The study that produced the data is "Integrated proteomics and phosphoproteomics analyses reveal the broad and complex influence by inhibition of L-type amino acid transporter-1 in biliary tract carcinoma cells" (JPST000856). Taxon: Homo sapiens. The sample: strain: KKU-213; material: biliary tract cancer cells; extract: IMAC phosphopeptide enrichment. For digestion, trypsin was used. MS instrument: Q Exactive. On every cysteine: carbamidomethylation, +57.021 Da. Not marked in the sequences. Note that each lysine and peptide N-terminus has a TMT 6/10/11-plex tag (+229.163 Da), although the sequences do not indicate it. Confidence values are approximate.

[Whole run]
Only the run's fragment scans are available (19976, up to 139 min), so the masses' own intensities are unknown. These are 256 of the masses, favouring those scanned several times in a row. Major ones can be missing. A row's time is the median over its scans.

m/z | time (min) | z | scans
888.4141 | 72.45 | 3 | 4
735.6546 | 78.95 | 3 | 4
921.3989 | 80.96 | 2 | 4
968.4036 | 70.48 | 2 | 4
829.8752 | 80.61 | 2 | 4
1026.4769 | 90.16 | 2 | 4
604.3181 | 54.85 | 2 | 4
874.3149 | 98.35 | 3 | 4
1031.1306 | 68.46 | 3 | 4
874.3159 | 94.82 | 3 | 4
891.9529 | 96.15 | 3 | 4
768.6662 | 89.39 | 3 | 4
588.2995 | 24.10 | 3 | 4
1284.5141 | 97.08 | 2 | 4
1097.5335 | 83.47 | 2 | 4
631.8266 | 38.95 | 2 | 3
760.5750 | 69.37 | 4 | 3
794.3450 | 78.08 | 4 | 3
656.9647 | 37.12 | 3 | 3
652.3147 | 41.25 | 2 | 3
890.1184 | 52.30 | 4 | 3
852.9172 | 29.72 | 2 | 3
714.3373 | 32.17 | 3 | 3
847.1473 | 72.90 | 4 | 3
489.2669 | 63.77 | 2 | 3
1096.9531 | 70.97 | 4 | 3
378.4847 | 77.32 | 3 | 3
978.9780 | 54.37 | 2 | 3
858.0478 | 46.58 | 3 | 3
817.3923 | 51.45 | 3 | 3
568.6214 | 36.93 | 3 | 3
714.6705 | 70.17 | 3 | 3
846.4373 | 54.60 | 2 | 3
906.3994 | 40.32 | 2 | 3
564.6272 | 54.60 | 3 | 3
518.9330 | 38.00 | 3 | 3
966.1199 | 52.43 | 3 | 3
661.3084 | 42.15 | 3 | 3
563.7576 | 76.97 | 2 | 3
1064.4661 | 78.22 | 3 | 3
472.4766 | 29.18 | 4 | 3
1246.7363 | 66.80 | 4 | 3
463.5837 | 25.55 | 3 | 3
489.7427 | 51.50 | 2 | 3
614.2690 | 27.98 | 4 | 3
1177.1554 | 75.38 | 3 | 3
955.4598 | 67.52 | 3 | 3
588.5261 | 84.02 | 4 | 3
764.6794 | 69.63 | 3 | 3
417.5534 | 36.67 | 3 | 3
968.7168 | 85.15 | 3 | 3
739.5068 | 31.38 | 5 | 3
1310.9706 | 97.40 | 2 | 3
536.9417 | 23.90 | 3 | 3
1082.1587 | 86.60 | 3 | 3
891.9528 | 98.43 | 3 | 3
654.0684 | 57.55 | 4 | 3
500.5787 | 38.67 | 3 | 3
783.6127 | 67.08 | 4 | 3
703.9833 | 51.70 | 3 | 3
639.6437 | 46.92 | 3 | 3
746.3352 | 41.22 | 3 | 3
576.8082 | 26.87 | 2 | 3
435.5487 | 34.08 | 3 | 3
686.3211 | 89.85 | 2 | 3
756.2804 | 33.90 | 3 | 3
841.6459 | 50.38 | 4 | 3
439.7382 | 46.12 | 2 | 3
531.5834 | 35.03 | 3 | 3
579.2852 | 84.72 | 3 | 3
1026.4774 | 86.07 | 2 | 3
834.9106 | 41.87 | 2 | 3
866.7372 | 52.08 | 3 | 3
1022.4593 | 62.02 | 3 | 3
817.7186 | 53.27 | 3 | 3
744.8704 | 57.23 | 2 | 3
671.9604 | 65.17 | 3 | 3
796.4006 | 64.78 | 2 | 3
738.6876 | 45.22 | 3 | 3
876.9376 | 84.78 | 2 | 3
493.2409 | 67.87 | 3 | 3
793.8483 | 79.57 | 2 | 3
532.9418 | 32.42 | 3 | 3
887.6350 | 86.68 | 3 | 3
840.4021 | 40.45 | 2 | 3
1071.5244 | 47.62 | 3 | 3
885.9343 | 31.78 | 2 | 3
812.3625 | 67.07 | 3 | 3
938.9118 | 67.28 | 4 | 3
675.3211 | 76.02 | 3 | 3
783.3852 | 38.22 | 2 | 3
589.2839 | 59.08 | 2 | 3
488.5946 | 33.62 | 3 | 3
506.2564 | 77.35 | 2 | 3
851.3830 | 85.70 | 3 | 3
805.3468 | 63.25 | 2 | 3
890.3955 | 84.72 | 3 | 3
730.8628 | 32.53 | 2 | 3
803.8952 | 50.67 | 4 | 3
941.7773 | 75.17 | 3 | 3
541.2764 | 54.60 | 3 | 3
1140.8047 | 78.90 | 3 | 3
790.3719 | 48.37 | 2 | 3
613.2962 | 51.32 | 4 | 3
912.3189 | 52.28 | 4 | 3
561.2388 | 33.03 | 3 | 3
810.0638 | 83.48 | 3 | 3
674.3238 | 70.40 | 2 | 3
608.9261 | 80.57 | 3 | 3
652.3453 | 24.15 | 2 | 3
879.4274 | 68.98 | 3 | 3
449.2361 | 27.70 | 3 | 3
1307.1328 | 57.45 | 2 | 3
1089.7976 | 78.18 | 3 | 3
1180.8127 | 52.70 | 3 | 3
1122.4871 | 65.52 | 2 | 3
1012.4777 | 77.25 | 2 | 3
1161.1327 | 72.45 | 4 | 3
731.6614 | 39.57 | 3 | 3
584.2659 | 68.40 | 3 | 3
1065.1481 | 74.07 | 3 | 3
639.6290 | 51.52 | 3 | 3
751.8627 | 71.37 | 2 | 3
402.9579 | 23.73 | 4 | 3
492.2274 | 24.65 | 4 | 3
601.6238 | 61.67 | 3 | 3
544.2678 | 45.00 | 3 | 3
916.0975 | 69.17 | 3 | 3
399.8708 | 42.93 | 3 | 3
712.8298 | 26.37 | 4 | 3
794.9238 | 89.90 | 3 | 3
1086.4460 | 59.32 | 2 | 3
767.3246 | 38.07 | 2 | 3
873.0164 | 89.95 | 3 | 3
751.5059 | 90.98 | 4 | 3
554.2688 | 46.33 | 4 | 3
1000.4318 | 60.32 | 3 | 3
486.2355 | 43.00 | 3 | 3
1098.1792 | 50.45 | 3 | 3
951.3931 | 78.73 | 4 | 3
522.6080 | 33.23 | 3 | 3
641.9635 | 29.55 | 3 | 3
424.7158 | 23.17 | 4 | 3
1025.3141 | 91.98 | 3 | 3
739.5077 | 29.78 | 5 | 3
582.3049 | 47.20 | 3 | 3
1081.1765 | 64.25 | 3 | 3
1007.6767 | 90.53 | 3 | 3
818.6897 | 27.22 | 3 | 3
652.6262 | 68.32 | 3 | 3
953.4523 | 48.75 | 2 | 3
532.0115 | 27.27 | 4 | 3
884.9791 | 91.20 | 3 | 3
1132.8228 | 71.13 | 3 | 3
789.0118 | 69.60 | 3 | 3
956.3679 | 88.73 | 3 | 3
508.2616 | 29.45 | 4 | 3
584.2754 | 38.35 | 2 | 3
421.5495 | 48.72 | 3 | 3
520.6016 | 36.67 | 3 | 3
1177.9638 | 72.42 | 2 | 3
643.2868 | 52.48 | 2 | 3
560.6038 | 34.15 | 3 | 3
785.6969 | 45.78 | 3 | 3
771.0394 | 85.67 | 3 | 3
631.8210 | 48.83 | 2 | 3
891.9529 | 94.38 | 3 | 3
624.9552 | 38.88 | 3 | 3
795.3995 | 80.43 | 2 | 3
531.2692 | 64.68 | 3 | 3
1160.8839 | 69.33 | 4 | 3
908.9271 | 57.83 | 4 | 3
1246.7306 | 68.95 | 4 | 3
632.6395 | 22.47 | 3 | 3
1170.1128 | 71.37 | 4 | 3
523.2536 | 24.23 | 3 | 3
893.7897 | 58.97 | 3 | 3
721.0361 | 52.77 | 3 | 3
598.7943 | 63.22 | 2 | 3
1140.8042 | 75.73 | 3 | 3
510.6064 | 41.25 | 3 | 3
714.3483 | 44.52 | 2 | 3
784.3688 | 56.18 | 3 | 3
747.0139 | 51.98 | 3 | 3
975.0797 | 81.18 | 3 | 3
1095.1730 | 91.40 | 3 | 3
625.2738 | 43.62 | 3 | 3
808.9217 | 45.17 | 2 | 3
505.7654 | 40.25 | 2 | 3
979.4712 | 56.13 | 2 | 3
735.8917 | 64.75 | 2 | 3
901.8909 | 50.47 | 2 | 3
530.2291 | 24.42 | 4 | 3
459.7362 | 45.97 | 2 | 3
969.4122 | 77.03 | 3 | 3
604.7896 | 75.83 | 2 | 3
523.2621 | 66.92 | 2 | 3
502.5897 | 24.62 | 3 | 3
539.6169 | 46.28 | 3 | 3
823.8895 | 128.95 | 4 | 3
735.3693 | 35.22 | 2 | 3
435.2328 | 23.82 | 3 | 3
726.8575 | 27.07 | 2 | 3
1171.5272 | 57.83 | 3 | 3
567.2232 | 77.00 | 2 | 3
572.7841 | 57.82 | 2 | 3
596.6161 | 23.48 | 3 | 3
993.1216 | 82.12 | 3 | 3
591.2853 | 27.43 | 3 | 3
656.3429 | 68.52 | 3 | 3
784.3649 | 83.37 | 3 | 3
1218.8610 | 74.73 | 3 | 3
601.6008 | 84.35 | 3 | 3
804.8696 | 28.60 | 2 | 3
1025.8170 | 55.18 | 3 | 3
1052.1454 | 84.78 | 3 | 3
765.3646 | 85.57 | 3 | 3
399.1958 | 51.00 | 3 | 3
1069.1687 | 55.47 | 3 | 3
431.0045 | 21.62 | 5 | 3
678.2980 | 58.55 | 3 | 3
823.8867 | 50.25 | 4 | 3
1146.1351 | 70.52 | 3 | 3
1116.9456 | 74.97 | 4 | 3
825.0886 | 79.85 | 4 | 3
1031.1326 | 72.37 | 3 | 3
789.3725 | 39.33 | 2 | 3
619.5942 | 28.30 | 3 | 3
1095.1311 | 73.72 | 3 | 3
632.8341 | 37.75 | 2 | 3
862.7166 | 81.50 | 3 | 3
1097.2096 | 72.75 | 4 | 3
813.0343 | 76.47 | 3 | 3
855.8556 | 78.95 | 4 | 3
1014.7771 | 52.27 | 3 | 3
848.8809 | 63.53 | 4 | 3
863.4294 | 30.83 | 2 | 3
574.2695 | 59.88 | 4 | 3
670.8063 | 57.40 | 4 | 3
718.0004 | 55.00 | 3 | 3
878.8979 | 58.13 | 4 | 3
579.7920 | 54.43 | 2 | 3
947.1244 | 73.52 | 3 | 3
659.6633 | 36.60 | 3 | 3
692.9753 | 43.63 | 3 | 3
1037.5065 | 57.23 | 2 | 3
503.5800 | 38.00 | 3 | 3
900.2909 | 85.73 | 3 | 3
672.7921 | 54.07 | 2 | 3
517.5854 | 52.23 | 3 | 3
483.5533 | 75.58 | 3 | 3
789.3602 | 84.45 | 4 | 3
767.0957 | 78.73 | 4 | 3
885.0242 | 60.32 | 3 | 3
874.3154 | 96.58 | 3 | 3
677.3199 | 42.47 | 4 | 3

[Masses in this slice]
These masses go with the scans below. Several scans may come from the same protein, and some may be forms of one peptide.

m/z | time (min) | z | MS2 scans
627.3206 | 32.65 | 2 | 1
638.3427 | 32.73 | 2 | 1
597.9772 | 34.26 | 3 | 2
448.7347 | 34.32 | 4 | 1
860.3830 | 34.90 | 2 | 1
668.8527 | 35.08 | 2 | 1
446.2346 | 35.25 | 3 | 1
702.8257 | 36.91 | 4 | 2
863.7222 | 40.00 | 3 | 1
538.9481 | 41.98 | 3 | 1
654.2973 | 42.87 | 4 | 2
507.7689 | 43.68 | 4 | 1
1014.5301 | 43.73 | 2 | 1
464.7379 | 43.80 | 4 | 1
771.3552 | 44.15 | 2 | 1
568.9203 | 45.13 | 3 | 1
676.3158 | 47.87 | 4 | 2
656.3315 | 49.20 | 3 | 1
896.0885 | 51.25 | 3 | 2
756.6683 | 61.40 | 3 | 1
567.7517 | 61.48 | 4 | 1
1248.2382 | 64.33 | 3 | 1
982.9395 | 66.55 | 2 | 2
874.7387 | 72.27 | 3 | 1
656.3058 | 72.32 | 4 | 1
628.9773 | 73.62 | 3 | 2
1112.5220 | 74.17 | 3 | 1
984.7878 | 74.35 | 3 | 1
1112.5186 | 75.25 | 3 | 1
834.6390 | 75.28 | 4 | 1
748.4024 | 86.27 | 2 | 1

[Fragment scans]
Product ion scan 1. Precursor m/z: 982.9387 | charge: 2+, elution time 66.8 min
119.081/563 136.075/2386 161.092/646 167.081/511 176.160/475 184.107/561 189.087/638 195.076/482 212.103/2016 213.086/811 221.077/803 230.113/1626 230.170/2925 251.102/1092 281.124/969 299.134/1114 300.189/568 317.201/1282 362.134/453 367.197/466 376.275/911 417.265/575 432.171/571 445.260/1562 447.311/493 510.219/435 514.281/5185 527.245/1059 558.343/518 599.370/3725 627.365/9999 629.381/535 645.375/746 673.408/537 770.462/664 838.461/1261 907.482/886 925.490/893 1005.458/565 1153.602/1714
Proposed peptide: SQS[Phospho]LPNSLDYTQTSD, probability 0.90
From: Regulator of microtubule dynamics protein 3 (RMDN3, Q96TC7)
Fragment ions:
m/z 627.365: b4-H3PO4
m/z 514.281: b3-H3PO4
m/z 230.170: tag ion
m/z 136.075: Imm-Y
m/z 212.103: PN internal
m/z 1153.602: b9-H3PO4
m/z 230.113: TQ internal
m/z 445.260: b2
m/z 317.201: b1
m/z 838.461: b6-H3PO4
m/z 299.134: PNS internal
m/z 527.245: PNSLD internal
m/z 281.124: PNS-H2O internal
m/z 925.490: b7-H3PO4
m/z 221.077: y2
m/z 161.092: TS-CO internal
m/z 189.087: TS internal
m/z 417.265: a2
m/z 432.171: y4-H2O
m/z 1005.458: b7-H2O
m/z 184.107: PN-CO internal

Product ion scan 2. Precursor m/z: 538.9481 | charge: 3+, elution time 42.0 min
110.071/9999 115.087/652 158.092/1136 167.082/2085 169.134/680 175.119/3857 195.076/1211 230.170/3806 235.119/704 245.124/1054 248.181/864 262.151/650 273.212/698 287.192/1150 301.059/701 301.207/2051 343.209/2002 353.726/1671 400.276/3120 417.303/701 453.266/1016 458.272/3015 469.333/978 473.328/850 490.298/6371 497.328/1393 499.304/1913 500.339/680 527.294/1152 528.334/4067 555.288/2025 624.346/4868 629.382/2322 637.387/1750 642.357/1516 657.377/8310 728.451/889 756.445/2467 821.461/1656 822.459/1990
Proposed peptide: AVQEVHPS[Phospho]PVSR, probability 0.90
From: Krueppel-like factor 12 (KLF12, Q9Y4X4)
Fragment ions:
m/z 110.071: Imm-H
m/z 657.377: b4
m/z 624.346: y6-H3PO4
m/z 528.334: b3
m/z 175.119: y1
m/z 230.170: tag ion
m/z 400.276: b2
m/z 458.272: y4
m/z 756.445: b5
m/z 629.382: a4
m/z 301.207: b1
m/z 343.209: y3-H2O
m/z 527.294: y5-H3PO4
m/z 158.092: y1-NH3
m/z 245.124: y2-NH3
m/z 728.451: a5
m/z 235.119: HP internal
m/z 273.212: a1
m/z 500.339: a3
m/z 262.151: y2

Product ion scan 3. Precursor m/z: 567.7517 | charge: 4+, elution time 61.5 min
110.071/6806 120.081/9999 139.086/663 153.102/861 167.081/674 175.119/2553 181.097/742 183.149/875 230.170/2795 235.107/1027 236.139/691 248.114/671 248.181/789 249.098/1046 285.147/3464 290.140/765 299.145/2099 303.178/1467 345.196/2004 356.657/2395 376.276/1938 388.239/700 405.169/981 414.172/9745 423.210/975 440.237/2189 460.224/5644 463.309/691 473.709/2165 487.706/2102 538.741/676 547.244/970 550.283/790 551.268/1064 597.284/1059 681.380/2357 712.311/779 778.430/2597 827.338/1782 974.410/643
Proposed peptide: DDHDDFFSTT[Phospho]PLQHQR, probability 0.60; or DDHDDFFS[Phospho]TTPLQHQR, probability 0.25; or DDHDDFFST[Phospho]TPLQHQR, probability 0.15
The site of the modification is ambiguous.
From: Mis18-binding protein 1 (MIS18BP1, Q6P0N0)
Fragment ions (first sequence):
m/z 120.081: Imm-F
m/z 414.172: b5++
m/z 110.071: Imm-H
m/z 460.224: b2
m/z 230.170: tag ion
m/z 778.430: y6
m/z 175.119: y1
m/z 356.657: b4++
m/z 681.380: y5
m/z 440.237: y3
m/z 487.706: b6++
m/z 299.145: b3++
m/z 345.196: b1
m/z 827.338: b5
m/z 303.178: y2
m/z 551.268: y4-NH3
m/z 597.284: b3
m/z 235.107: FS internal
m/z 405.169: b5-H2O++
m/z 423.210: y3-NH3
m/z 550.283: y4-H2O
m/z 712.311: b4
m/z 290.140: b3-H2O++
m/z 974.410: b6

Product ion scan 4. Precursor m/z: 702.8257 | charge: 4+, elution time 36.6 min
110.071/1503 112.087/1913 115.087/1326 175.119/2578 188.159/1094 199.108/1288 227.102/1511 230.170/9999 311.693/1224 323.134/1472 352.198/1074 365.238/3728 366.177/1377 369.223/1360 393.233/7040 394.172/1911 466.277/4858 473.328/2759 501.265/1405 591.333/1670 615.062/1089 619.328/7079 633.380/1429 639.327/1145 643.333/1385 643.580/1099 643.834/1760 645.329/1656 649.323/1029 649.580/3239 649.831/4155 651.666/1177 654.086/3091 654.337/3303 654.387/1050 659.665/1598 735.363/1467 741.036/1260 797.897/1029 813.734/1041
Proposed peptide: YPEPERPSS[Phospho]RASHS[Phospho]SERPPPR, probability 0.10; or YPEPERPSSRAS[Phospho]HS[Phospho]SERPPPR, probability 0.10; or YPEPERPSS[Phospho]RAS[Phospho]HSSERPPPR, probability 0.10; or YPEPERPS[Phospho]SRASHS[Phospho]SERPPPR, probability 0.10
The site of the modification is ambiguous.
From: Protein transport protein Sec16A (SEC16A, O15027), if the peptide is right
Fragment ions (first sequence):
m/z 230.170: tag ion
m/z 619.328: b3
m/z 393.233: b1
m/z 466.277: y4
m/z 365.238: a1
m/z 175.119: y1
m/z 112.087: Imm-R-NH3
m/z 591.333: a3
m/z 110.071: Imm-H
m/z 501.265: b6++
m/z 369.223: y3
m/z 311.693: y5++
m/z 352.198: y3-NH3

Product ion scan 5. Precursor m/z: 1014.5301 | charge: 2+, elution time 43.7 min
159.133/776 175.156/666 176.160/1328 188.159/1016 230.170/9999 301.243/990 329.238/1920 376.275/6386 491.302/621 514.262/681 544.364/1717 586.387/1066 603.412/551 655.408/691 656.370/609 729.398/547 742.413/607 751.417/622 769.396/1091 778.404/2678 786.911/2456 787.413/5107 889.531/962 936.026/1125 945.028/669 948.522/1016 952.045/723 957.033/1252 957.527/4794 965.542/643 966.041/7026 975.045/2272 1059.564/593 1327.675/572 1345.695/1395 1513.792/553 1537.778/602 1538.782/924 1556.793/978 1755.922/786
Proposed peptide: VTRS[Phospho]QEELREDK, probability 0.95; or VT[Phospho]RSQEELREDK, probability 0.05
The site of the modification is ambiguous.
From: Afadin (AFDN, P55196)
Fragment ions (first sequence):
m/z 230.170: tag ion
m/z 376.275: y1
m/z 329.238: b1
m/z 586.387: b3
m/z 301.243: a1
m/z 889.531: y5
m/z 655.408: b4-H3PO4
m/z 514.262: LRED internal
m/z 965.542: p-H3PO4++
m/z 491.302: y2

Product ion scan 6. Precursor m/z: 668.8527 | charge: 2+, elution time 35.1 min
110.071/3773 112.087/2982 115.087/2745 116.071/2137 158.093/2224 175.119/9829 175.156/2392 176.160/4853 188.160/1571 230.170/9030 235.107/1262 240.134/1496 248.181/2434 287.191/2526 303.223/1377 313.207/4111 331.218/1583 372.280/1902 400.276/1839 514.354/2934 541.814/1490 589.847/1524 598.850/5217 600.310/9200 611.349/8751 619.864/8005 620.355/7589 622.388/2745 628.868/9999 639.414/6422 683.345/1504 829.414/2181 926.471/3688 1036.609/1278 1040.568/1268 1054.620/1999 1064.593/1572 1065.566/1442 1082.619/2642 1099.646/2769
Proposed peptide: GLRT[Phospho]PAAGER, probability 0.99
From: Borealin (CDCA8, Q53HL2)
Fragment ions:
m/z 175.119: y1
m/z 600.310: y6
m/z 230.170: tag ion
m/z 619.864: p-H3PO4++
m/z 639.414: b4-H3PO4
m/z 112.087: Imm-R-NH3
m/z 287.191: b1
m/z 158.093: y1-NH3
m/z 372.280: a2
m/z 400.276: b2
m/z 1064.593: b9-H3PO4
m/z 683.345: y7-H3PO4
m/z 240.134: PAA internal

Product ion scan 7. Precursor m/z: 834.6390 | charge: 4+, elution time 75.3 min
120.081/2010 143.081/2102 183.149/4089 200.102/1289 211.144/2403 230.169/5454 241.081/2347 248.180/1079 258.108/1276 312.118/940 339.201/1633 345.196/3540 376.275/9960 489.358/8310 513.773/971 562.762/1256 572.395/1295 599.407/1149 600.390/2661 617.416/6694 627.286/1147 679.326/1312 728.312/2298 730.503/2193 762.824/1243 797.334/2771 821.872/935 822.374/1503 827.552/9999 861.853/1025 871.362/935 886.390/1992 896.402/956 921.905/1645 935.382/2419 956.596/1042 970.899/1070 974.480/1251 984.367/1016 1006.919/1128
Proposed peptide: DIRS[Phospho]DVEESDS[Phospho]SEEAAAAQEPLQLK, probability 0.85; or DIRS[Phospho]DVEESDSS[Phospho]EEAAAAQEPLQLK, probability 0.10
The site of the modification is ambiguous.
From: Ceramide synthase 4 (CERS4, Q9HA82)
Fragment ions (first sequence):
m/z 827.552: y5
m/z 376.275: y1
m/z 489.358: y2
m/z 617.416: y3
m/z 230.169: tag ion
m/z 183.149: PL-CO internal
m/z 345.196: b1
m/z 600.390: y3-NH3
m/z 935.382: b14-H3PO4++
m/z 211.144: PL internal
m/z 728.312: b10++
m/z 730.503: y4
m/z 143.081: AA internal
m/z 339.201: PLQ internal
m/z 679.326: b10-H3PO4++
m/z 200.102: AQ internal
m/z 258.108: QE internal
m/z 562.762: b7++
m/z 762.824: b11-H3PO4++
m/z 599.407: y3-H2O
m/z 627.286: b8++
m/z 970.899: b15-H3PO4++
m/z 956.596: y6
m/z 984.367: b14++
m/z 513.773: b7-H3PO4++
m/z 896.402: b5

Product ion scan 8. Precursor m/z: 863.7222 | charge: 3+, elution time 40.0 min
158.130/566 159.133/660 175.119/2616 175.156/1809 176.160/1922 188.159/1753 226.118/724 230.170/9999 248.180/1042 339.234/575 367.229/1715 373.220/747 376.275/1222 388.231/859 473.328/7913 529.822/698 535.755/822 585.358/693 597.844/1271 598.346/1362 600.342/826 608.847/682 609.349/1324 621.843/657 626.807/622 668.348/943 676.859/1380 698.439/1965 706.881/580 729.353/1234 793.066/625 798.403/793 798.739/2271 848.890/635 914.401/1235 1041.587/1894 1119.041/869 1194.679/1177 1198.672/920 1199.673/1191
Proposed peptide: HSANCDRLS[Phospho]ESSAS[Phospho]PQPK, probability 0.45; or HSANCDRLS[Phospho]ESS[Phospho]ASPQPK, probability 0.15; or HSANCDRLS[Phospho]ES[Phospho]SASPQPK, probability 0.15
The site of the modification is ambiguous.
From: MSL complex subunit 3 (MSL3, Q8N5Y2), if the peptide is right
Fragment ions (first sequence):
m/z 230.170: tag ion
m/z 473.328: y2
m/z 698.439: y4
m/z 367.229: b1
m/z 914.401: b6
m/z 376.275: y1
m/z 535.755: b7++
m/z 626.807: b9-H3PO4++
m/z 339.234: a1

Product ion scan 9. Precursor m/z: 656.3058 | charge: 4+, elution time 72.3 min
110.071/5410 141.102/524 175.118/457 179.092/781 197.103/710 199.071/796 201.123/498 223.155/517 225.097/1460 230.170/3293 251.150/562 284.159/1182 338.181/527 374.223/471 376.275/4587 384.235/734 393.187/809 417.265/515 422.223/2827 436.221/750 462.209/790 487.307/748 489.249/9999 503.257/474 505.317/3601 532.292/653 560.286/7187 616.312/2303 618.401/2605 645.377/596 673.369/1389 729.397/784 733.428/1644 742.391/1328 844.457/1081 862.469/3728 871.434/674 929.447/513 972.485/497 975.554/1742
Proposed peptide: GSDALS[Phospho]ETSS[Phospho]VSHIEDLEK, probability 0.30; or GSDALS[Phospho]ETS[Phospho]SVSHIEDLEK, probability 0.25; or GSDALS[Phospho]ETSSVS[Phospho]HIEDLEK, probability 0.25
The site of the modification is ambiguous.
From: Pyridoxal-dependent decarboxylase domain-containing protein 1 (PDXDC1, Q6P996), if the peptide is right
Fragment ions (first sequence):
m/z 489.249: b3
m/z 560.286: b4
m/z 110.071: Imm-H
m/z 376.275: y1
m/z 862.469: y5
m/z 505.317: y2
m/z 230.170: tag ion
m/z 618.401: y3
m/z 975.554: y6
m/z 733.428: y4
m/z 225.097: SH internal
m/z 673.369: b5
m/z 742.391: b6-H3PO4
m/z 844.457: y5-H2O
m/z 487.307: y2-H2O
m/z 197.103: SH-CO internal
m/z 871.434: b7-H3PO4
m/z 532.292: a4
m/z 645.377: a5
m/z 251.150: HI internal
m/z 338.181: SHI internal
m/z 223.155: HI-CO internal
m/z 972.485: b8-H3PO4
m/z 374.223: b2

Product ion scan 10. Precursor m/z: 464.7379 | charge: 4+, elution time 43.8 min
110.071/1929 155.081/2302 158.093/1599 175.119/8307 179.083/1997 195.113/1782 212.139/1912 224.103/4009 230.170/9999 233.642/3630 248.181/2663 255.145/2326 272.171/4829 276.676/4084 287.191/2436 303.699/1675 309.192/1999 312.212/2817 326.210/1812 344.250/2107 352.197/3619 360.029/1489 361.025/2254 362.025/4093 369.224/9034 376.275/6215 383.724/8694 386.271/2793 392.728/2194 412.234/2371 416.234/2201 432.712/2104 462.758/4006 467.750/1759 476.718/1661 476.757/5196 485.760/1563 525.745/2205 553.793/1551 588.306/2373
Proposed peptide: RPS[Phospho]VN[Deamidated]GEPGSVPPPR, probability 0.90
From: EH domain-binding protein 1-like protein 1 (EHBP1L1, Q8N3D4)
Fragment ions:
m/z 230.170: tag ion
m/z 369.224: y3
m/z 383.724: b5-H3PO4++
m/z 175.119: y1
m/z 476.757: b7-H3PO4++
m/z 272.171: y2
m/z 276.676: b3-H3PO4++
m/z 233.642: y4++
m/z 352.197: y3-NH3
m/z 386.271: b1
m/z 412.234: b6-H3PO4++
m/z 255.145: y2-NH3
m/z 155.081: PG internal
m/z 525.745: b7++
m/z 432.712: b5++
m/z 326.210: b4-H3PO4++
m/z 195.113: PP internal
m/z 158.093: y1-NH3
m/z 553.793: b9-H3PO4++

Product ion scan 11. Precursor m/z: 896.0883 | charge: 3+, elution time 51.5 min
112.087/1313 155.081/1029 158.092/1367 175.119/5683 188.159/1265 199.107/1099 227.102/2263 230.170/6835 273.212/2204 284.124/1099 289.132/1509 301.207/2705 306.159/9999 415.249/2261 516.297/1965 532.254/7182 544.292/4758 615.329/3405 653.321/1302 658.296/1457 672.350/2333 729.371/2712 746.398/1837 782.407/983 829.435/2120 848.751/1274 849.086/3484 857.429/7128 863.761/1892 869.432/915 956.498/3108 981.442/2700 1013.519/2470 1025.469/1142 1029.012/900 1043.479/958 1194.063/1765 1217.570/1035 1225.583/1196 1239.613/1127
Proposed peptide: ANEAGGQVGPEAPRPPETS[Phospho]PEMR, probability 0.90; or ANEAGGQVGPEAPRPPET[Phospho]SPEMR, probability 0.05
The site of the modification is ambiguous.
From: EH domain-binding protein 1-like protein 1 (EHBP1L1, Q8N3D4)
Fragment ions (first sequence):
m/z 306.159: y2
m/z 532.254: y4
m/z 857.429: b7
m/z 230.170: tag ion
m/z 175.119: y1
m/z 544.292: b3
m/z 615.329: b4
m/z 956.498: b8
m/z 729.371: b6
m/z 301.207: b1
m/z 1013.519: b9
m/z 672.350: b5
m/z 227.102: PE internal
m/z 415.249: b2
m/z 273.212: a1
m/z 829.435: a7
m/z 516.297: a3
m/z 289.132: y2-NH3
m/z 158.092: y1-NH3
m/z 112.087: Imm-R-NH3
m/z 1025.469: y9-H3PO4
m/z 1239.613: b11
m/z 199.107: PE-CO internal
m/z 284.124: GPE internal
m/z 155.081: GP internal
m/z 782.407: b14++
m/z 1029.012: b19-H3PO4++

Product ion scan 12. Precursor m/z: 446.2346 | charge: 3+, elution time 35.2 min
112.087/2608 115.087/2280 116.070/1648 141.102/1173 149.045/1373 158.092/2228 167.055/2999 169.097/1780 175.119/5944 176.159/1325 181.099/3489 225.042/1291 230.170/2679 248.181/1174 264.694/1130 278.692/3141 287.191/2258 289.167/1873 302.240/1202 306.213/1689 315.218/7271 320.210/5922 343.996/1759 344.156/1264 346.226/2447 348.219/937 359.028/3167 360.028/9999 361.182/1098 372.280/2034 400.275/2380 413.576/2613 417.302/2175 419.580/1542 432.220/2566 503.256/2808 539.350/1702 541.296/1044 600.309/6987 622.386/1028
Same neutral mass as scan 6, in a different charge state and at about the same time. The peaks in common include that scan's b1, b2, y1 and y6.
Proposed peptide: GLRT[Phospho]PAAGER, probability 0.99
From: Borealin (CDCA8, Q53HL2)
Fragment ions:
m/z 600.309: y6
m/z 175.119: y1
m/z 320.210: b4-H3PO4++
m/z 278.692: b3++
m/z 503.256: y5
m/z 230.170: tag ion
m/z 413.576: p-H3PO4+++
m/z 112.087: Imm-R-NH3
m/z 432.220: y4
m/z 400.275: b2
m/z 287.191: b1
m/z 158.092: y1-NH3
m/z 372.280: a2
m/z 169.097: PA internal
m/z 539.350: b3-NH3
m/z 344.156: y3-NH3
m/z 141.102: PA-CO internal
m/z 361.182: y3

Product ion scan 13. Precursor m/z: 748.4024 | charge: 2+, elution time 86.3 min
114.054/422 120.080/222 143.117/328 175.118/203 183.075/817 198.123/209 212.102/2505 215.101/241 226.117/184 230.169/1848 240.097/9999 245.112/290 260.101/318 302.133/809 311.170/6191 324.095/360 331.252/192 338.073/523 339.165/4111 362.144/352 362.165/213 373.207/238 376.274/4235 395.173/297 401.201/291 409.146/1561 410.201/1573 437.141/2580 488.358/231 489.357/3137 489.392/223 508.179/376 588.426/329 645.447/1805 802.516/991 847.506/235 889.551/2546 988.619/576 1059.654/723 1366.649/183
Proposed peptide: no peptide assigned

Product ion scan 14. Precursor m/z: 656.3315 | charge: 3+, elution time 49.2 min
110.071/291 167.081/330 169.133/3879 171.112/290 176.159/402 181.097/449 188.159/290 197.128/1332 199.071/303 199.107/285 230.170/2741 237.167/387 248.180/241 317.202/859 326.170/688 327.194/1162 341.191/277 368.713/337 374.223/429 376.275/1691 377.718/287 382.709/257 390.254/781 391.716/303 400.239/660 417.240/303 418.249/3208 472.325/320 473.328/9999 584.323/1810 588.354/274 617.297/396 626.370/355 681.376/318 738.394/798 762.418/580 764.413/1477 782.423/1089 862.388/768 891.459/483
Proposed peptide: STPS[Phospho]PTPVESSDPK, probability 0.98
From: Zinc finger protein 358 (ZNF358, Q9NW07)
Fragment ions:
m/z 473.328: y2
m/z 169.133: PV-CO internal
m/z 418.249: b2
m/z 230.170: tag ion
m/z 584.323: b4-H3PO4
m/z 376.275: y1
m/z 197.128: PV internal
m/z 782.423: b6-H3PO4
m/z 317.202: b1
m/z 390.254: a2
m/z 862.388: b6-H2O
m/z 326.170: PVE internal
m/z 400.239: b2-H2O
m/z 762.418: y5
m/z 891.459: y6
m/z 181.097: TP-H2O internal
m/z 237.167: y2++
m/z 681.376: b5-H3PO4
m/z 171.112: TP-CO internal
m/z 199.107: TP internal
m/z 588.354: y3

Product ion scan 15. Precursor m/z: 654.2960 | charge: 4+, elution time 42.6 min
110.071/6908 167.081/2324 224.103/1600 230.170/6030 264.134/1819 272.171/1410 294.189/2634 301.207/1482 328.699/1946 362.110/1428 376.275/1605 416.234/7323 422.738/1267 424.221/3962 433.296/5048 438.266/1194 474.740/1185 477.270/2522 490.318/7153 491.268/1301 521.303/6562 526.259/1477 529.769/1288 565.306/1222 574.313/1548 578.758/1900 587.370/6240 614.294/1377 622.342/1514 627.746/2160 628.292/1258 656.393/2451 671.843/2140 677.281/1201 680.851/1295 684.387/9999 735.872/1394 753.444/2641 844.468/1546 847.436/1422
Proposed peptide: ADHRS[Phospho]S[Phospho]PNVANQPPS[Phospho]PGGK, probability 0.90
From: Afadin (AFDN, P55196)
Fragment ions:
m/z 416.234: b2
m/z 490.318: y3
m/z 110.071: Imm-H
m/z 587.370: y4
m/z 230.170: tag ion
m/z 433.296: y2
m/z 753.444: y6-H3PO4
m/z 294.189: y4++
m/z 656.393: y5-H3PO4
m/z 627.746: b8++
m/z 671.843: y11-H2O++
m/z 328.699: y5-H3PO4++
m/z 578.758: b8-H3PO4++
m/z 376.275: y1
m/z 301.207: b1
m/z 362.110: PPS[Phospho] internal
m/z 529.769: y8-H2O++
m/z 628.292: b9-H3PO4++
m/z 677.281: b9++
m/z 474.740: y7++

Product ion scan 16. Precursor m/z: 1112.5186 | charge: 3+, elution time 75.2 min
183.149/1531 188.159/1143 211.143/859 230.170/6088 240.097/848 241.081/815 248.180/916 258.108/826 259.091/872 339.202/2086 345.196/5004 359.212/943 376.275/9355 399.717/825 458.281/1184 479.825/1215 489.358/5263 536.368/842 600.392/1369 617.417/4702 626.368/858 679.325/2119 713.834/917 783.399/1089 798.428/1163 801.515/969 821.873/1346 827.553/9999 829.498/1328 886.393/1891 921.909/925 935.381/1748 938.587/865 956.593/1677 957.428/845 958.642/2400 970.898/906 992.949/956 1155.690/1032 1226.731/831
Proposed peptide: DIRS[Phospho]DVEESDSS[Phospho]EEAAAAQEPLQLK, probability 0.45; or DIRS[Phospho]DVEESDS[Phospho]SEEAAAAQEPLQLK, probability 0.40
The site of the modification is ambiguous.
From: Ceramide synthase 4 (CERS4, Q9HA82)
Fragment ions (first sequence):
m/z 827.553: y5
m/z 376.275: y1
m/z 230.170: tag ion
m/z 489.358: y2
m/z 345.196: b1
m/z 617.417: y3
m/z 679.325: b10-H3PO4++
m/z 339.202: PLQ internal
m/z 935.381: b14-H3PO4++
m/z 956.593: y6
m/z 183.149: PL-CO internal
m/z 600.392: y3-NH3
m/z 458.281: b2
m/z 798.428: b5-H3PO4
m/z 1155.690: y8
m/z 970.898: b15-H3PO4++
m/z 259.091: EE internal
m/z 938.587: y6-H2O
m/z 211.143: PL internal
m/z 240.097: QE-H2O internal
m/z 1226.731: y9
m/z 258.108: QE internal
m/z 399.717: b5-H3PO4++
m/z 241.081: EE-H2O internal

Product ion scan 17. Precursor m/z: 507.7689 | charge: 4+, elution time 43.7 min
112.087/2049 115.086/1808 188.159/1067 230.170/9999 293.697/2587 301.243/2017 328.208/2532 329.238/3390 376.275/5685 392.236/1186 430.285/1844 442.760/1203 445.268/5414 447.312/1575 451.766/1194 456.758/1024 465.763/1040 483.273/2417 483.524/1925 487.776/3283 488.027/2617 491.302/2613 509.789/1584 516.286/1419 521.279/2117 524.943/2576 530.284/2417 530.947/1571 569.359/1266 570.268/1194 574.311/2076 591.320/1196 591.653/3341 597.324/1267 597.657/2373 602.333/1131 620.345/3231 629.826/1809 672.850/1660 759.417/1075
The same neutral mass as scan 5, at another charge and at about the same time. Recurring here: that scan's b1, y1 and y2.
Proposed peptide: VTRS[Phospho]QEELREDK, probability 0.99
From: Afadin (AFDN, P55196)
Fragment ions:
m/z 230.170: tag ion
m/z 376.275: y1
m/z 445.268: y5++
m/z 329.238: b1
m/z 620.345: y3
m/z 491.302: y2
m/z 293.697: b3++
m/z 328.208: b4-H3PO4++
m/z 483.273: p-H3PO4++++
m/z 521.279: b7-H3PO4++
m/z 574.311: y7++
m/z 112.087: Imm-R-NH3
m/z 301.243: a1
m/z 483.524: p-H3PO4++++ M+1
m/z 430.285: b2
m/z 629.826: y8-NH3++
m/z 672.850: y9-H3PO4++
m/z 509.789: y6++
m/z 569.359: b3-NH3
m/z 570.268: b7++
m/z 392.236: b5-H3PO4++
m/z 602.333: y3-H2O
m/z 759.417: y4-NH3
m/z 456.758: b6-H3PO4++

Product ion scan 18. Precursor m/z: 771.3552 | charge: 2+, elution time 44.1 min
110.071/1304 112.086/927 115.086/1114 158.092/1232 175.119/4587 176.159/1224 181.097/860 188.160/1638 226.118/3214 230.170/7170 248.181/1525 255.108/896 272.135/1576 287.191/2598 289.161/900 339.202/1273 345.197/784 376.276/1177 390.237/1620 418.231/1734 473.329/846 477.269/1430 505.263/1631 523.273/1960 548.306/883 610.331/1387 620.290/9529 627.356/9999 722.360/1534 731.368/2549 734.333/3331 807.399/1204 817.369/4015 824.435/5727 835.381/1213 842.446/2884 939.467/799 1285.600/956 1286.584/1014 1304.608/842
Proposed peptide: GMS[Phospho]N[Deamidated]NTPQLNR, probability 0.45; or GMSNNT[Phospho]PQLNR selected as M+1, probability 0.30; or GMS[Phospho]NNTPQLNR selected as M+1, probability 0.15
From: CCR4-NOT transcription complex subunit 2 (CNOT2, Q9NZN8)
Fragment ions (first sequence):
m/z 627.356: y5
m/z 230.170: tag ion
m/z 824.435: y7-H2O
m/z 175.119: y1
m/z 817.369: b6-H3PO4
m/z 226.118: PQ internal
m/z 842.446: y7
m/z 287.191: b1
m/z 418.231: b2
m/z 390.237: a2
m/z 272.135: y2-NH3
m/z 722.360: p-H3PO4++
m/z 610.331: y5-NH3
m/z 339.202: PQL internal
m/z 158.092: y1-NH3
m/z 112.086: Imm-R-NH3
m/z 289.161: y2
m/z 939.467: y8-H2O

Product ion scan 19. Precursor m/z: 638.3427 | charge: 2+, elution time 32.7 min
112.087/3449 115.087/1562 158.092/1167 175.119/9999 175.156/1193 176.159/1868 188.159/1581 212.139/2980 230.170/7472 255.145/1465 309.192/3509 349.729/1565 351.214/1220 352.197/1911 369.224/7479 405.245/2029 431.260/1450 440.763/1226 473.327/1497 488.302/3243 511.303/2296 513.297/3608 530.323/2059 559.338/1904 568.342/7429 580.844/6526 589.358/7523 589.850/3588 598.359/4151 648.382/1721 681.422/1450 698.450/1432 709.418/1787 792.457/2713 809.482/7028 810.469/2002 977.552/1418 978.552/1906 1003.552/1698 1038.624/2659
Proposed peptide: SGRPVT[Phospho]PPR, probability 0.99
From: Serine/threonine-protein phosphatase PP1-beta catalytic subunit (PPP1CB, P62140)
Fragment ions:
m/z 175.119: y1
m/z 589.358: p-H3PO4++
m/z 369.224: y3
m/z 230.170: tag ion
m/z 809.482: b6-H3PO4
m/z 513.297: b3-NH3
m/z 112.087: Imm-R-NH3
m/z 530.323: b3
m/z 405.245: b6-H3PO4++
m/z 352.197: y3-NH3
m/z 709.418: b5-NH3
m/z 648.382: y6-H3PO4
m/z 255.145: y2-NH3
m/z 431.260: y8-H3PO4++
m/z 351.214: y3-H2O
m/z 158.092: y1-NH3

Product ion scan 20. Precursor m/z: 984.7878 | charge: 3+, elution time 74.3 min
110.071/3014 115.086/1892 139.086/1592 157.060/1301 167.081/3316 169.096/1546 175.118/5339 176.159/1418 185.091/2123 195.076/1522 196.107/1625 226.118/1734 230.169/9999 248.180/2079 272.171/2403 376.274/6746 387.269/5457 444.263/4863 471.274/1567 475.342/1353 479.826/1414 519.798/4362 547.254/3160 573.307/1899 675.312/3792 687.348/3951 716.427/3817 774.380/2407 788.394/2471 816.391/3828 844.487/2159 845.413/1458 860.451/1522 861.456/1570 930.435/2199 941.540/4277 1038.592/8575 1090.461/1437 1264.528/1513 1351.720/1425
Proposed peptide: VDENENCSSLGS[Phospho]PSEPPQTLDLVR, probability 0.95
From: Regulation of nuclear pre-mRNA domain-containing protein 1A (RPRD1A, Q96P16)
Fragment ions:
m/z 230.169: tag ion
m/z 1038.592: y9
m/z 387.269: y3
m/z 175.118: y1
m/z 444.263: b2
m/z 519.798: y9++
m/z 941.540: y8
m/z 687.348: b4
m/z 816.391: b5
m/z 716.427: y6
m/z 167.081: PS-H2O internal
m/z 788.394: a5
m/z 930.435: b6
m/z 844.487: y7
m/z 185.091: PS internal
m/z 573.307: b3
m/z 226.118: PQ internal
m/z 471.274: y8++
m/z 1264.528: b9
m/z 1090.461: b7
m/z 1351.720: y12

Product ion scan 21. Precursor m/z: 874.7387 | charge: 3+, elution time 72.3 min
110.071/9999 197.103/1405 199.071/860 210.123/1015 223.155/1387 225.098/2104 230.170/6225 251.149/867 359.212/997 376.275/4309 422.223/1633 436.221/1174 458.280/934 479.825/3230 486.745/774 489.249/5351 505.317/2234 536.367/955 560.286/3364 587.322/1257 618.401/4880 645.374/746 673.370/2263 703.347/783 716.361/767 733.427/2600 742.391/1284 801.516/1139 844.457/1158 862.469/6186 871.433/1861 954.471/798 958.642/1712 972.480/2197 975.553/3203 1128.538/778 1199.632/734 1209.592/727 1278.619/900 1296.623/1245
Proposed peptide: GSDALS[Phospho]ETSS[Phospho]VSHIEDLEK, probability 0.50; or GSDALS[Phospho]ETS[Phospho]SVSHIEDLEK, probability 0.30; or GSDALS[Phospho]ETSSVS[Phospho]HIEDLEK, probability 0.15
The site of the modification is ambiguous.
From: Pyridoxal-dependent decarboxylase domain-containing protein 1 (PDXDC1, Q6P996)
Fragment ions (first sequence):
m/z 110.071: Imm-H
m/z 230.170: tag ion
m/z 862.469: y5
m/z 489.249: b3
m/z 618.401: y3
m/z 376.275: y1
m/z 560.286: b4
m/z 975.553: y6
m/z 733.427: y4
m/z 673.370: b5
m/z 505.317: y2
m/z 972.480: b8-H3PO4
m/z 225.098: SH internal
m/z 871.433: b7-H3PO4
m/z 197.103: SH-CO internal
m/z 223.155: HI-CO internal
m/z 742.391: b6-H3PO4
m/z 844.457: y5-H2O
m/z 251.149: HI internal
m/z 645.374: a5

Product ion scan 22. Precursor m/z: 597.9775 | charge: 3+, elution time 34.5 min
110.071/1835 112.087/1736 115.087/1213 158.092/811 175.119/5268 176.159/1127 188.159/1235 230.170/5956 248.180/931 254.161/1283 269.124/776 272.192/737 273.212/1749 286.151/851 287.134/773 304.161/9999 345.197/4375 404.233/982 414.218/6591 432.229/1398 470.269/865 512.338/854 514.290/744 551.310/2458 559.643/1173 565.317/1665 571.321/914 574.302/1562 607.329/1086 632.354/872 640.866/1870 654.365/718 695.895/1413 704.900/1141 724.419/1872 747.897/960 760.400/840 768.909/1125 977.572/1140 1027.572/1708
Proposed peptide: DS[Phospho]PRPGKPDER, probability 0.99
From: RNA polymerase II subunit A C-terminal domain phosphatase (CTDP1, Q9Y5B0)
Fragment ions:
m/z 304.161: y2
m/z 414.218: b2-H3PO4
m/z 230.170: tag ion
m/z 175.119: y1
m/z 345.197: b1
m/z 724.419: PGKPD internal
m/z 640.866: y9++
m/z 112.087: Imm-R-NH3
m/z 1027.572: y7
m/z 565.317: p-H3PO4+++
m/z 695.895: b9-H3PO4++
m/z 254.161: PR internal
m/z 632.354: y9-NH3++
m/z 512.338: PGK internal
m/z 286.151: y2-H2O
m/z 158.092: y1-NH3
m/z 287.134: y2-NH3
m/z 514.290: y7++

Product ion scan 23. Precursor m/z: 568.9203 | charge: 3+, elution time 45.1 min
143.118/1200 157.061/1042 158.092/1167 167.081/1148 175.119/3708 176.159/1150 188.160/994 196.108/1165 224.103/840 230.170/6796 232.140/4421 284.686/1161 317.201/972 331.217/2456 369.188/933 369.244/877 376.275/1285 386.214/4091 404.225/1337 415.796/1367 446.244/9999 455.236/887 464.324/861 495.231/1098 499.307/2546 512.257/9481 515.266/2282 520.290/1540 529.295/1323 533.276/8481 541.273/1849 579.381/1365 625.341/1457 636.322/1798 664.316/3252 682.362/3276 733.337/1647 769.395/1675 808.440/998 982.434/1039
Proposed peptide: TN[Deamidated]SMS[Phospho]SSGLGSPNR, probability 0.40; or TNSMSSSGLGS[Phospho]PNR selected as M+1, probability 0.10
From: CCR4-NOT transcription complex subunit 2 (CNOT2, Q9NZN8), if the peptide is right
Fragment ions (first sequence):
m/z 446.244: b2
m/z 512.257: y5-H2O
m/z 533.276: b3
m/z 230.170: tag ion
m/z 386.214: y3
m/z 175.119: y1
m/z 682.362: y7-H2O
m/z 664.316: b4
m/z 331.217: b1
m/z 515.266: b3-H2O
m/z 636.322: a4
m/z 769.395: y8-H2O
m/z 733.337: b5-H3PO4
m/z 625.341: y6-H2O
m/z 158.092: y1-NH3
m/z 369.188: y3-NH3
m/z 455.236: y4-H2O

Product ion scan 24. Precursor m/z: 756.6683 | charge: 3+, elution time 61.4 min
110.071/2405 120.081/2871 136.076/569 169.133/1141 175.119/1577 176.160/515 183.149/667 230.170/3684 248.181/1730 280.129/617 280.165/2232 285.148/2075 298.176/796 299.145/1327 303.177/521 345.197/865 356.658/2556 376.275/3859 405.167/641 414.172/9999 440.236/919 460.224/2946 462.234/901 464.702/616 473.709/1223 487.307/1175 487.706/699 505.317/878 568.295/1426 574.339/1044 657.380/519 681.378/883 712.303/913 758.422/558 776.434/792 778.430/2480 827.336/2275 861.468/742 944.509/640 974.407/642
Proposed peptide: DDHDDFFSTT[Phospho]PLQHQR, probability 0.90; or DDHDDFFST[Phospho]TPLQHQR, probability 0.05
The site of the modification is ambiguous.
From: Mis18-binding protein 1 (MIS18BP1, Q6P0N0)
Fragment ions (first sequence):
m/z 414.172: b5++
m/z 230.170: tag ion
m/z 460.224: b2
m/z 120.081: Imm-F
m/z 356.658: b4++
m/z 778.430: y6
m/z 110.071: Imm-H
m/z 827.336: b5
m/z 175.119: y1
m/z 568.295: y4
m/z 299.145: b3++
m/z 440.236: y3
m/z 712.303: b4
m/z 681.378: y5
m/z 345.197: b1
m/z 861.468: y7-H3PO4
m/z 487.706: b6++
m/z 974.407: b6
m/z 405.167: b5-H2O++
m/z 303.177: y2

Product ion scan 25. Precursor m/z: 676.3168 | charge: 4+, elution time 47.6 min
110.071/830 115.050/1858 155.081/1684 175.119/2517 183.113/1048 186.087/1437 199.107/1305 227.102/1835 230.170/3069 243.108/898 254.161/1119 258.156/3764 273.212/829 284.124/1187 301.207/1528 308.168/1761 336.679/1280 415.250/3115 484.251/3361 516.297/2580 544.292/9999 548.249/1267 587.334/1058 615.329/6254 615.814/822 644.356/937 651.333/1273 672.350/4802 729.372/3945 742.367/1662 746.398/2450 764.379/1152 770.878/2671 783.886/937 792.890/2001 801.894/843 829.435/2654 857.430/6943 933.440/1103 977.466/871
Against scan 11, this peptide measures about 16.00 Da heavier. Recurring here: scan 11's b1, b2, b3, b4, b5, b6, b7 and y1. Shifted by that mass: that scan's y4 to 548.249.
Proposed peptide: ANEAGGQVGPEAPRPPETS[Phospho]PEM[Oxidation]R, probability 0.75; or ANEAGGQVGPEAPRPPET[Phospho]SPEM[Oxidation]R, probability 0.15
The site of the modification is ambiguous.
From: EH domain-binding protein 1-like protein 1 (EHBP1L1, Q8N3D4)
Fragment ions (first sequence):
m/z 544.292: b3
m/z 857.430: b7
m/z 615.329: b4
m/z 672.350: b5
m/z 729.372: b6
m/z 258.156: y2-CH4SO
m/z 484.251: y4-CH4SO
m/z 415.250: b2
m/z 230.170: tag ion
m/z 829.435: a7
m/z 516.297: a3
m/z 175.119: y1
m/z 115.050: GG internal
m/z 227.102: PE internal
m/z 155.081: GP internal
m/z 301.207: b1
m/z 186.087: GQ internal
m/z 199.107: PE-CO internal
m/z 548.249: y4
m/z 284.124: GPE internal
m/z 254.161: PR internal
m/z 587.334: a4
m/z 644.356: a5
m/z 243.108: GGQ internal
m/z 273.212: a1

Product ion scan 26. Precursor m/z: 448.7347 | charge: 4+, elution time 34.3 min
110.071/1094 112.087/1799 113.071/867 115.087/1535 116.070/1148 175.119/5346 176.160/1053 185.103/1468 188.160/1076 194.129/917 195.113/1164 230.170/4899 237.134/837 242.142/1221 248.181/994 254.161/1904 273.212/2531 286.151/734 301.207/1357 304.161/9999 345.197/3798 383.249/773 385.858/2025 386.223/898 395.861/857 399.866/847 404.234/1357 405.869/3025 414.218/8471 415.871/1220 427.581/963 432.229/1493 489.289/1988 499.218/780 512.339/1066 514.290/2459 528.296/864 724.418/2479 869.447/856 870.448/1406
The same neutral mass as scan 22, in a different charge state and at about the same time. Shared peaks include that scan's b1, y1, y2 and y7++.
Proposed peptide: DS[Phospho]PRPGKPDER, probability 0.99
From: RNA polymerase II subunit A C-terminal domain phosphatase (CTDP1, Q9Y5B0)
Fragment ions:
m/z 304.161: y2
m/z 414.218: b2-H3PO4
m/z 175.119: y1
m/z 230.170: tag ion
m/z 345.197: b1
m/z 724.418: PGKPD internal
m/z 514.290: y7++
m/z 254.161: PR internal
m/z 112.087: Imm-R-NH3
m/z 512.339: PGK internal
m/z 427.581: y9+++
m/z 499.218: y4-NH3
m/z 286.151: y2-H2O

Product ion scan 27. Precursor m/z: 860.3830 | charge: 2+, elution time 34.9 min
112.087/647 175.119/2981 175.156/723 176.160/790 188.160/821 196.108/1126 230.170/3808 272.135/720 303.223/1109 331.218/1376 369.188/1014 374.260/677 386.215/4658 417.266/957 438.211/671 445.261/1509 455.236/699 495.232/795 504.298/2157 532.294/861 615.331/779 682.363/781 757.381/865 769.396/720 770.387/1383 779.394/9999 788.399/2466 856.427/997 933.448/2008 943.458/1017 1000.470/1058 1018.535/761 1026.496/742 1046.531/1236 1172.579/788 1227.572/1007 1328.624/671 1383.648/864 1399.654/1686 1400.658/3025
Proposed peptide: TNSM[Oxidation]SSSGLGS[Phospho]PNR, probability 0.99
From: CCR4-NOT transcription complex subunit 2 (CNOT2, Q9NZN8)
Fragment ions:
m/z 386.215: y3
m/z 230.170: tag ion
m/z 175.119: y1
m/z 504.298: a3
m/z 933.448: b8-CH4SO
m/z 445.261: b2
m/z 331.218: b1
m/z 1046.531: b9-CH4SO
m/z 303.223: a1
m/z 943.458: y10-H3PO4
m/z 369.188: y3-NH3
m/z 856.427: y9-H3PO4
m/z 417.266: a2
m/z 532.294: b3
m/z 682.363: y7-H3PO4
m/z 615.331: b4-CH4SO
m/z 272.135: y2-NH3
m/z 769.396: y8-H3PO4
m/z 455.236: y4-H3PO4
m/z 112.087: Imm-R-NH3

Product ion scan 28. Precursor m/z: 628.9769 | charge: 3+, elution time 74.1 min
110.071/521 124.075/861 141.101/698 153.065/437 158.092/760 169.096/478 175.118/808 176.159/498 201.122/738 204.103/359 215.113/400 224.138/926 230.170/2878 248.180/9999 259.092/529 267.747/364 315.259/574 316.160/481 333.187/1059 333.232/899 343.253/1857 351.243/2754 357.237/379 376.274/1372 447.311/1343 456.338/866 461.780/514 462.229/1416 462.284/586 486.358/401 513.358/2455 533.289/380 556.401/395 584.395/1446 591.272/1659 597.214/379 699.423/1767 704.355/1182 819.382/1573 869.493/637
Proposed peptide: ILGADTS[Phospho]VDLEETGR, probability 0.60; or ILGADT[Phospho]SVDLEETGR, probability 0.40
The site of the modification is ambiguous.
From: ATP synthase F(1) complex subunit alpha, mitochondrial (ATP5F1A, P25705)
Fragment ions (first sequence):
m/z 230.170: tag ion
m/z 513.358: b3
m/z 343.253: b1
m/z 699.423: b5
m/z 591.272: y5
m/z 819.382: y7
m/z 584.395: b4
m/z 462.229: y4
m/z 704.355: y6
m/z 333.187: y3
m/z 456.338: b2
m/z 175.118: y1
m/z 158.092: y1-NH3
m/z 869.493: b7-H3PO4
m/z 315.259: a1
m/z 316.160: y3-NH3
m/z 215.113: y2-NH3
m/z 556.401: a4

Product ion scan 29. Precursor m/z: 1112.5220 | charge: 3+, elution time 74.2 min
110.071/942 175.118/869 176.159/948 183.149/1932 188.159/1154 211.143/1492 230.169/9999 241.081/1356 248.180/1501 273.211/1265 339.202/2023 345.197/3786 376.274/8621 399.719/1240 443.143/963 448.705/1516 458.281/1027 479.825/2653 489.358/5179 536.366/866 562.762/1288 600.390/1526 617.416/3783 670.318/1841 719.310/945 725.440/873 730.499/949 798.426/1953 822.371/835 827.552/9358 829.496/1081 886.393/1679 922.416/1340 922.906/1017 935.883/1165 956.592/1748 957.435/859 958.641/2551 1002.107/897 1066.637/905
Same neutral mass as scan 7, in a different charge state. A modification may sit on another residue here, which would move the fragments between the two sites. The peaks in common include that scan's b1, b7++, y1, y2, y3, y4, y5 and y6.
Proposed peptide: DIRS[Phospho]DVEES[Phospho]DSSEEAAAAQEPLQLK, probability 0.70; or DIRS[Phospho]DVEESDSS[Phospho]EEAAAAQEPLQLK, probability 0.10; or DIRS[Phospho]DVEESDS[Phospho]SEEAAAAQEPLQLK, probability 0.10
The site of the modification is ambiguous.
From: Ceramide synthase 4 (CERS4, Q9HA82)
Fragment ions (first sequence):
m/z 230.169: tag ion
m/z 827.552: y5
m/z 376.274: y1
m/z 489.358: y2
m/z 345.197: b1
m/z 617.416: y3
m/z 339.202: PLQ internal
m/z 798.426: b5-H3PO4
m/z 183.149: PL-CO internal
m/z 956.592: y6
m/z 600.390: y3-NH3
m/z 448.705: b5++
m/z 211.143: PL internal
m/z 562.762: b7++
m/z 399.719: b5-H3PO4++
m/z 458.281: b2
m/z 730.499: y4
m/z 719.310: b10-H3PO4++
m/z 1066.637: y7-H2O

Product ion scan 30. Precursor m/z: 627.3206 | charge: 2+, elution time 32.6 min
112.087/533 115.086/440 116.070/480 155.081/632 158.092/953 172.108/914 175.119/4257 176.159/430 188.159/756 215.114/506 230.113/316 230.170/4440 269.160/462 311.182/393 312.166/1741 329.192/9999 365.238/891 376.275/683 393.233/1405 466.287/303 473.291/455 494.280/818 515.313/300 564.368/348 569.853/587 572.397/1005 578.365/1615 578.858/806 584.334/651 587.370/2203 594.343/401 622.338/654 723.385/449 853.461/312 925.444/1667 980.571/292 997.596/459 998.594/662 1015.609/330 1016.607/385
Proposed peptide: YTQTSDPGR, probability 0.99
From: Regulator of microtubule dynamics protein 3 (RMDN3, Q96TC7)
Fragment ions:
m/z 329.192: y3
m/z 230.170: tag ion
m/z 175.119: y1
m/z 312.166: y3-NH3
m/z 925.444: b6
m/z 393.233: b1
m/z 158.092: y1-NH3
m/z 365.238: a1
m/z 494.280: b2
m/z 622.338: b3
m/z 155.081: PG internal
m/z 112.087: Imm-R-NH3
m/z 215.114: y2-NH3
m/z 723.385: b4
m/z 594.343: a3
m/z 311.182: y3-H2O
m/z 230.113: TQ internal
m/z 466.287: a2

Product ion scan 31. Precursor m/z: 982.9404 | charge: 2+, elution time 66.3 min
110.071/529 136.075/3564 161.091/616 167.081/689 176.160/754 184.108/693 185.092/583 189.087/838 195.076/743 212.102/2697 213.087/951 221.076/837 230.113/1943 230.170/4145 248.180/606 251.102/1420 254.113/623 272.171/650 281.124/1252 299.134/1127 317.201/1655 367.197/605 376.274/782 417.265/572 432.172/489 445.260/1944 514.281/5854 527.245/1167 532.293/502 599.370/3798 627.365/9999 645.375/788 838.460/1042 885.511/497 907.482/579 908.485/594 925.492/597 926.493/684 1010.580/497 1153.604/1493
The same precursor as scan 1. A modification may sit on another residue here, which would move the fragments between the two sites. Recurring here: that scan's b1, b2 and y2.
Proposed peptide: SQSLPNS[Phospho]LDYTQTSD, probability 0.55; or SQS[Phospho]LPNSLDYTQTSD, probability 0.10
The site of the modification is ambiguous.
From: Regulator of microtubule dynamics protein 3 (RMDN3, Q96TC7), if the peptide is right
Fragment ions (first sequence):
m/z 627.365: b4-H2O
m/z 514.281: b3-H2O
m/z 230.170: tag ion
m/z 136.075: Imm-Y
m/z 212.102: PN internal
m/z 445.260: b2
m/z 230.113: TQ internal
m/z 317.201: b1
m/z 1153.604: b9-H3PO4
m/z 838.460: b6-H2O
m/z 189.087: TS internal
m/z 221.076: y2
m/z 645.375: b4
m/z 184.108: PN-CO internal
m/z 926.493: b7-H3PO4 M+1
m/z 161.091: TS-CO internal
m/z 925.492: b7-H3PO4
m/z 417.265: a2
m/z 532.293: b3
m/z 432.172: y4-H2O

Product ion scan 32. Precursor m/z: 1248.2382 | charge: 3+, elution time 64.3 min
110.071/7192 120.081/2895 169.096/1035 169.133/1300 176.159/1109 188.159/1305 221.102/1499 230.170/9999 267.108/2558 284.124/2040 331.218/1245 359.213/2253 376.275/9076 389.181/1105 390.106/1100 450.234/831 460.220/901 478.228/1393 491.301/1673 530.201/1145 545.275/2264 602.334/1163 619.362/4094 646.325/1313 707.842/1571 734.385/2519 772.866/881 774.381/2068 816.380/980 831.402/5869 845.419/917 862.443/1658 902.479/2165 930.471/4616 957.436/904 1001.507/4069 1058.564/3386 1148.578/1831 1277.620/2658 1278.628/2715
Proposed peptide: EGETQGVAFEHESPADFQNSQS[Phospho]PVQDQDK, probability 0.80; or EGETQGVAFEHESPADFQNS[Phospho]QSPVQDQDK, probability 0.10; or EGETQGVAFEHES[Phospho]PADFQNSQSPVQDQDK, probability 0.05
The site of the modification is ambiguous.
From: RNA-binding protein 6 (RBM6, P78332)
Fragment ions (first sequence):
m/z 230.170: tag ion
m/z 376.275: y1
m/z 110.071: Imm-H
m/z 831.402: b6
m/z 930.471: b7
m/z 619.362: y3
m/z 1001.507: b8
m/z 1058.564: y7
m/z 120.081: Imm-F
m/z 1278.628: b10 M+1
m/z 1277.620: b10
m/z 267.108: EH internal
m/z 734.385: y4
m/z 545.275: b3
m/z 359.213: b1
m/z 902.479: a7
m/z 774.381: b5
m/z 284.124: PAD internal
m/z 1148.578: b9
m/z 491.301: y2
m/z 862.443: y5
m/z 707.842: b11++
m/z 646.325: b4
m/z 331.218: a1
m/z 602.334: y3-NH3
m/z 169.096: PA internal
m/z 845.419: y5-NH3
m/z 957.436: b16++

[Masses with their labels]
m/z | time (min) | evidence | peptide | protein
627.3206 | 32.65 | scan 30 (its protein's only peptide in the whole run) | YTQTSDPGR | RMDN3 (rests on one peptide)
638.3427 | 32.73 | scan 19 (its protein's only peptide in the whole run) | SGRPVT[Phospho]PPR | PPP1CB (rests on one peptide)
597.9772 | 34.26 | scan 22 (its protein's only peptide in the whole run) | DS[Phospho]PRPGKPDER | CTDP1 (rests on one peptide)
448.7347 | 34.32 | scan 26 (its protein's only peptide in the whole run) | DS[Phospho]PRPGKPDER | CTDP1 (rests on one peptide)
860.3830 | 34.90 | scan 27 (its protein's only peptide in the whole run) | TNSM[Oxidation]SSSGLGS[Phospho]PNR | CNOT2 (rests on one peptide)
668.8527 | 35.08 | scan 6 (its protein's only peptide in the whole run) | GLRT[Phospho]PAAGER | CDCA8 (rests on one peptide)
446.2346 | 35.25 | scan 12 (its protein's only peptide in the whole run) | GLRT[Phospho]PAAGER | CDCA8 (rests on one peptide)
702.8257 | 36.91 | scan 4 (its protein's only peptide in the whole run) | YPEPERPSS[Phospho]RASHS[Phospho]SERPPPR (only a guess) | SEC16A, if the peptide is right (rests on one peptide)
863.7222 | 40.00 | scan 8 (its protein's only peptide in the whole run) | HSANCDRLS[Phospho]ESSAS[Phospho]PQPK (only a guess) | MSL3, if the peptide is right (rests on one peptide)
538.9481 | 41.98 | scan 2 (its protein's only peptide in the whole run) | AVQEVHPS[Phospho]PVSR | KLF12 (rests on one peptide)
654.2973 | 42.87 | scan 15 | ADHRS[Phospho]S[Phospho]PNVANQPPS[Phospho]PGGK | AFDN
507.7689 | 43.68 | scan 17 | VTRS[Phospho]QEELREDK | AFDN
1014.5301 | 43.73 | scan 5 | VTRS[Phospho]QEELREDK (site uncertain) | AFDN
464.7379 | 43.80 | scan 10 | RPS[Phospho]VN[Deamidated]GEPGSVPPPR | EHBP1L1
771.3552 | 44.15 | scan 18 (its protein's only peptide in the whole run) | GMS[Phospho]N[Deamidated]NTPQLNR (modification uncertain) | CNOT2 (rests on one peptide)
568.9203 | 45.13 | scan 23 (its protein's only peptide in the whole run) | TN[Deamidated]SMS[Phospho]SSGLGSPNR (only a guess) | CNOT2, if the peptide is right (rests on one peptide)
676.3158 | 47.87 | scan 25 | ANEAGGQVGPEAPRPPETS[Phospho]PEM[Oxidation]R (site uncertain) | EHBP1L1
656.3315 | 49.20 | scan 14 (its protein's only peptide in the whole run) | STPS[Phospho]PTPVESSDPK | ZNF358 (rests on one peptide)
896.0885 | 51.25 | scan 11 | ANEAGGQVGPEAPRPPETS[Phospho]PEMR (site uncertain) | EHBP1L1
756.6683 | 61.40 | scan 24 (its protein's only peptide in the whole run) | DDHDDFFSTT[Phospho]PLQHQR (site uncertain) | MIS18BP1 (rests on one peptide)
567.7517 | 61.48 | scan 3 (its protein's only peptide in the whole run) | DDHDDFFSTT[Phospho]PLQHQR (site uncertain) | MIS18BP1 (rests on one peptide)
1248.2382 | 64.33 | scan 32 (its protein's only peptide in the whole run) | EGETQGVAFEHESPADFQNSQS[Phospho]PVQDQDK (site uncertain) | RBM6 (rests on one peptide)
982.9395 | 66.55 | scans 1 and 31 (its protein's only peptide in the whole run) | SQS[Phospho]LPNSLDYTQTSD | RMDN3 (rests on one peptide)
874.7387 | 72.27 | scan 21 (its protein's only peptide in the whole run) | GSDALS[Phospho]ETSS[Phospho]VSHIEDLEK (site uncertain) | PDXDC1 (rests on one peptide)
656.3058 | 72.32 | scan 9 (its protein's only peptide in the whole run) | GSDALS[Phospho]ETSS[Phospho]VSHIEDLEK (only a guess) | PDXDC1, if the peptide is right (rests on one peptide)
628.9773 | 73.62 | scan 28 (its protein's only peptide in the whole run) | ILGADTS[Phospho]VDLEETGR (site uncertain) | ATP5F1A (rests on one peptide)
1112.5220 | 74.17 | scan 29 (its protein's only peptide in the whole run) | DIRS[Phospho]DVEES[Phospho]DSSEEAAAAQEPLQLK (site uncertain) | CERS4 (rests on one peptide)
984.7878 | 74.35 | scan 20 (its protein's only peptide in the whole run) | VDENENCSSLGS[Phospho]PSEPPQTLDLVR | RPRD1A (rests on one peptide)
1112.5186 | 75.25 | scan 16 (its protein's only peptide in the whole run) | DIRS[Phospho]DVEESDSS[Phospho]EEAAAAQEPLQLK (site uncertain) | CERS4 (rests on one peptide)
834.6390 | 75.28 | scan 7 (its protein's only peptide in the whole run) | DIRS[Phospho]DVEESDS[Phospho]SEEAAAAQEPLQLK (site uncertain) | CERS4 (rests on one peptide)
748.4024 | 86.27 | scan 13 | unknown | -

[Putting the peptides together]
- Scans 1 and 30: 2 peptides of Regulator of microtubule dynamics protein 3 (RMDN3, Q96TC7). These scans cover residues 44-61 of its 470 residues. Scan 31 may belong here too.
- Scans 5, 15 and 17: 2 peptides of Afadin (AFDN, P55196). These scans cover residues 1168-1186 and 1272-1283 of its 1824 residues.
- Scans 10, 11 and 25: 2 peptides of EH domain-binding protein 1-like protein 1 (EHBP1L1, Q8N3D4). These scans cover residues 267-289 and 1255-1269 of its 1523 residues.
- Scans 18 and 27: 2 peptides of CCR4-NOT transcription complex subunit 2 (CNOT2, Q9NZN8). These scans cover residues 88-98 and 155-168 of its 540 residues. Scan 23 may belong here too.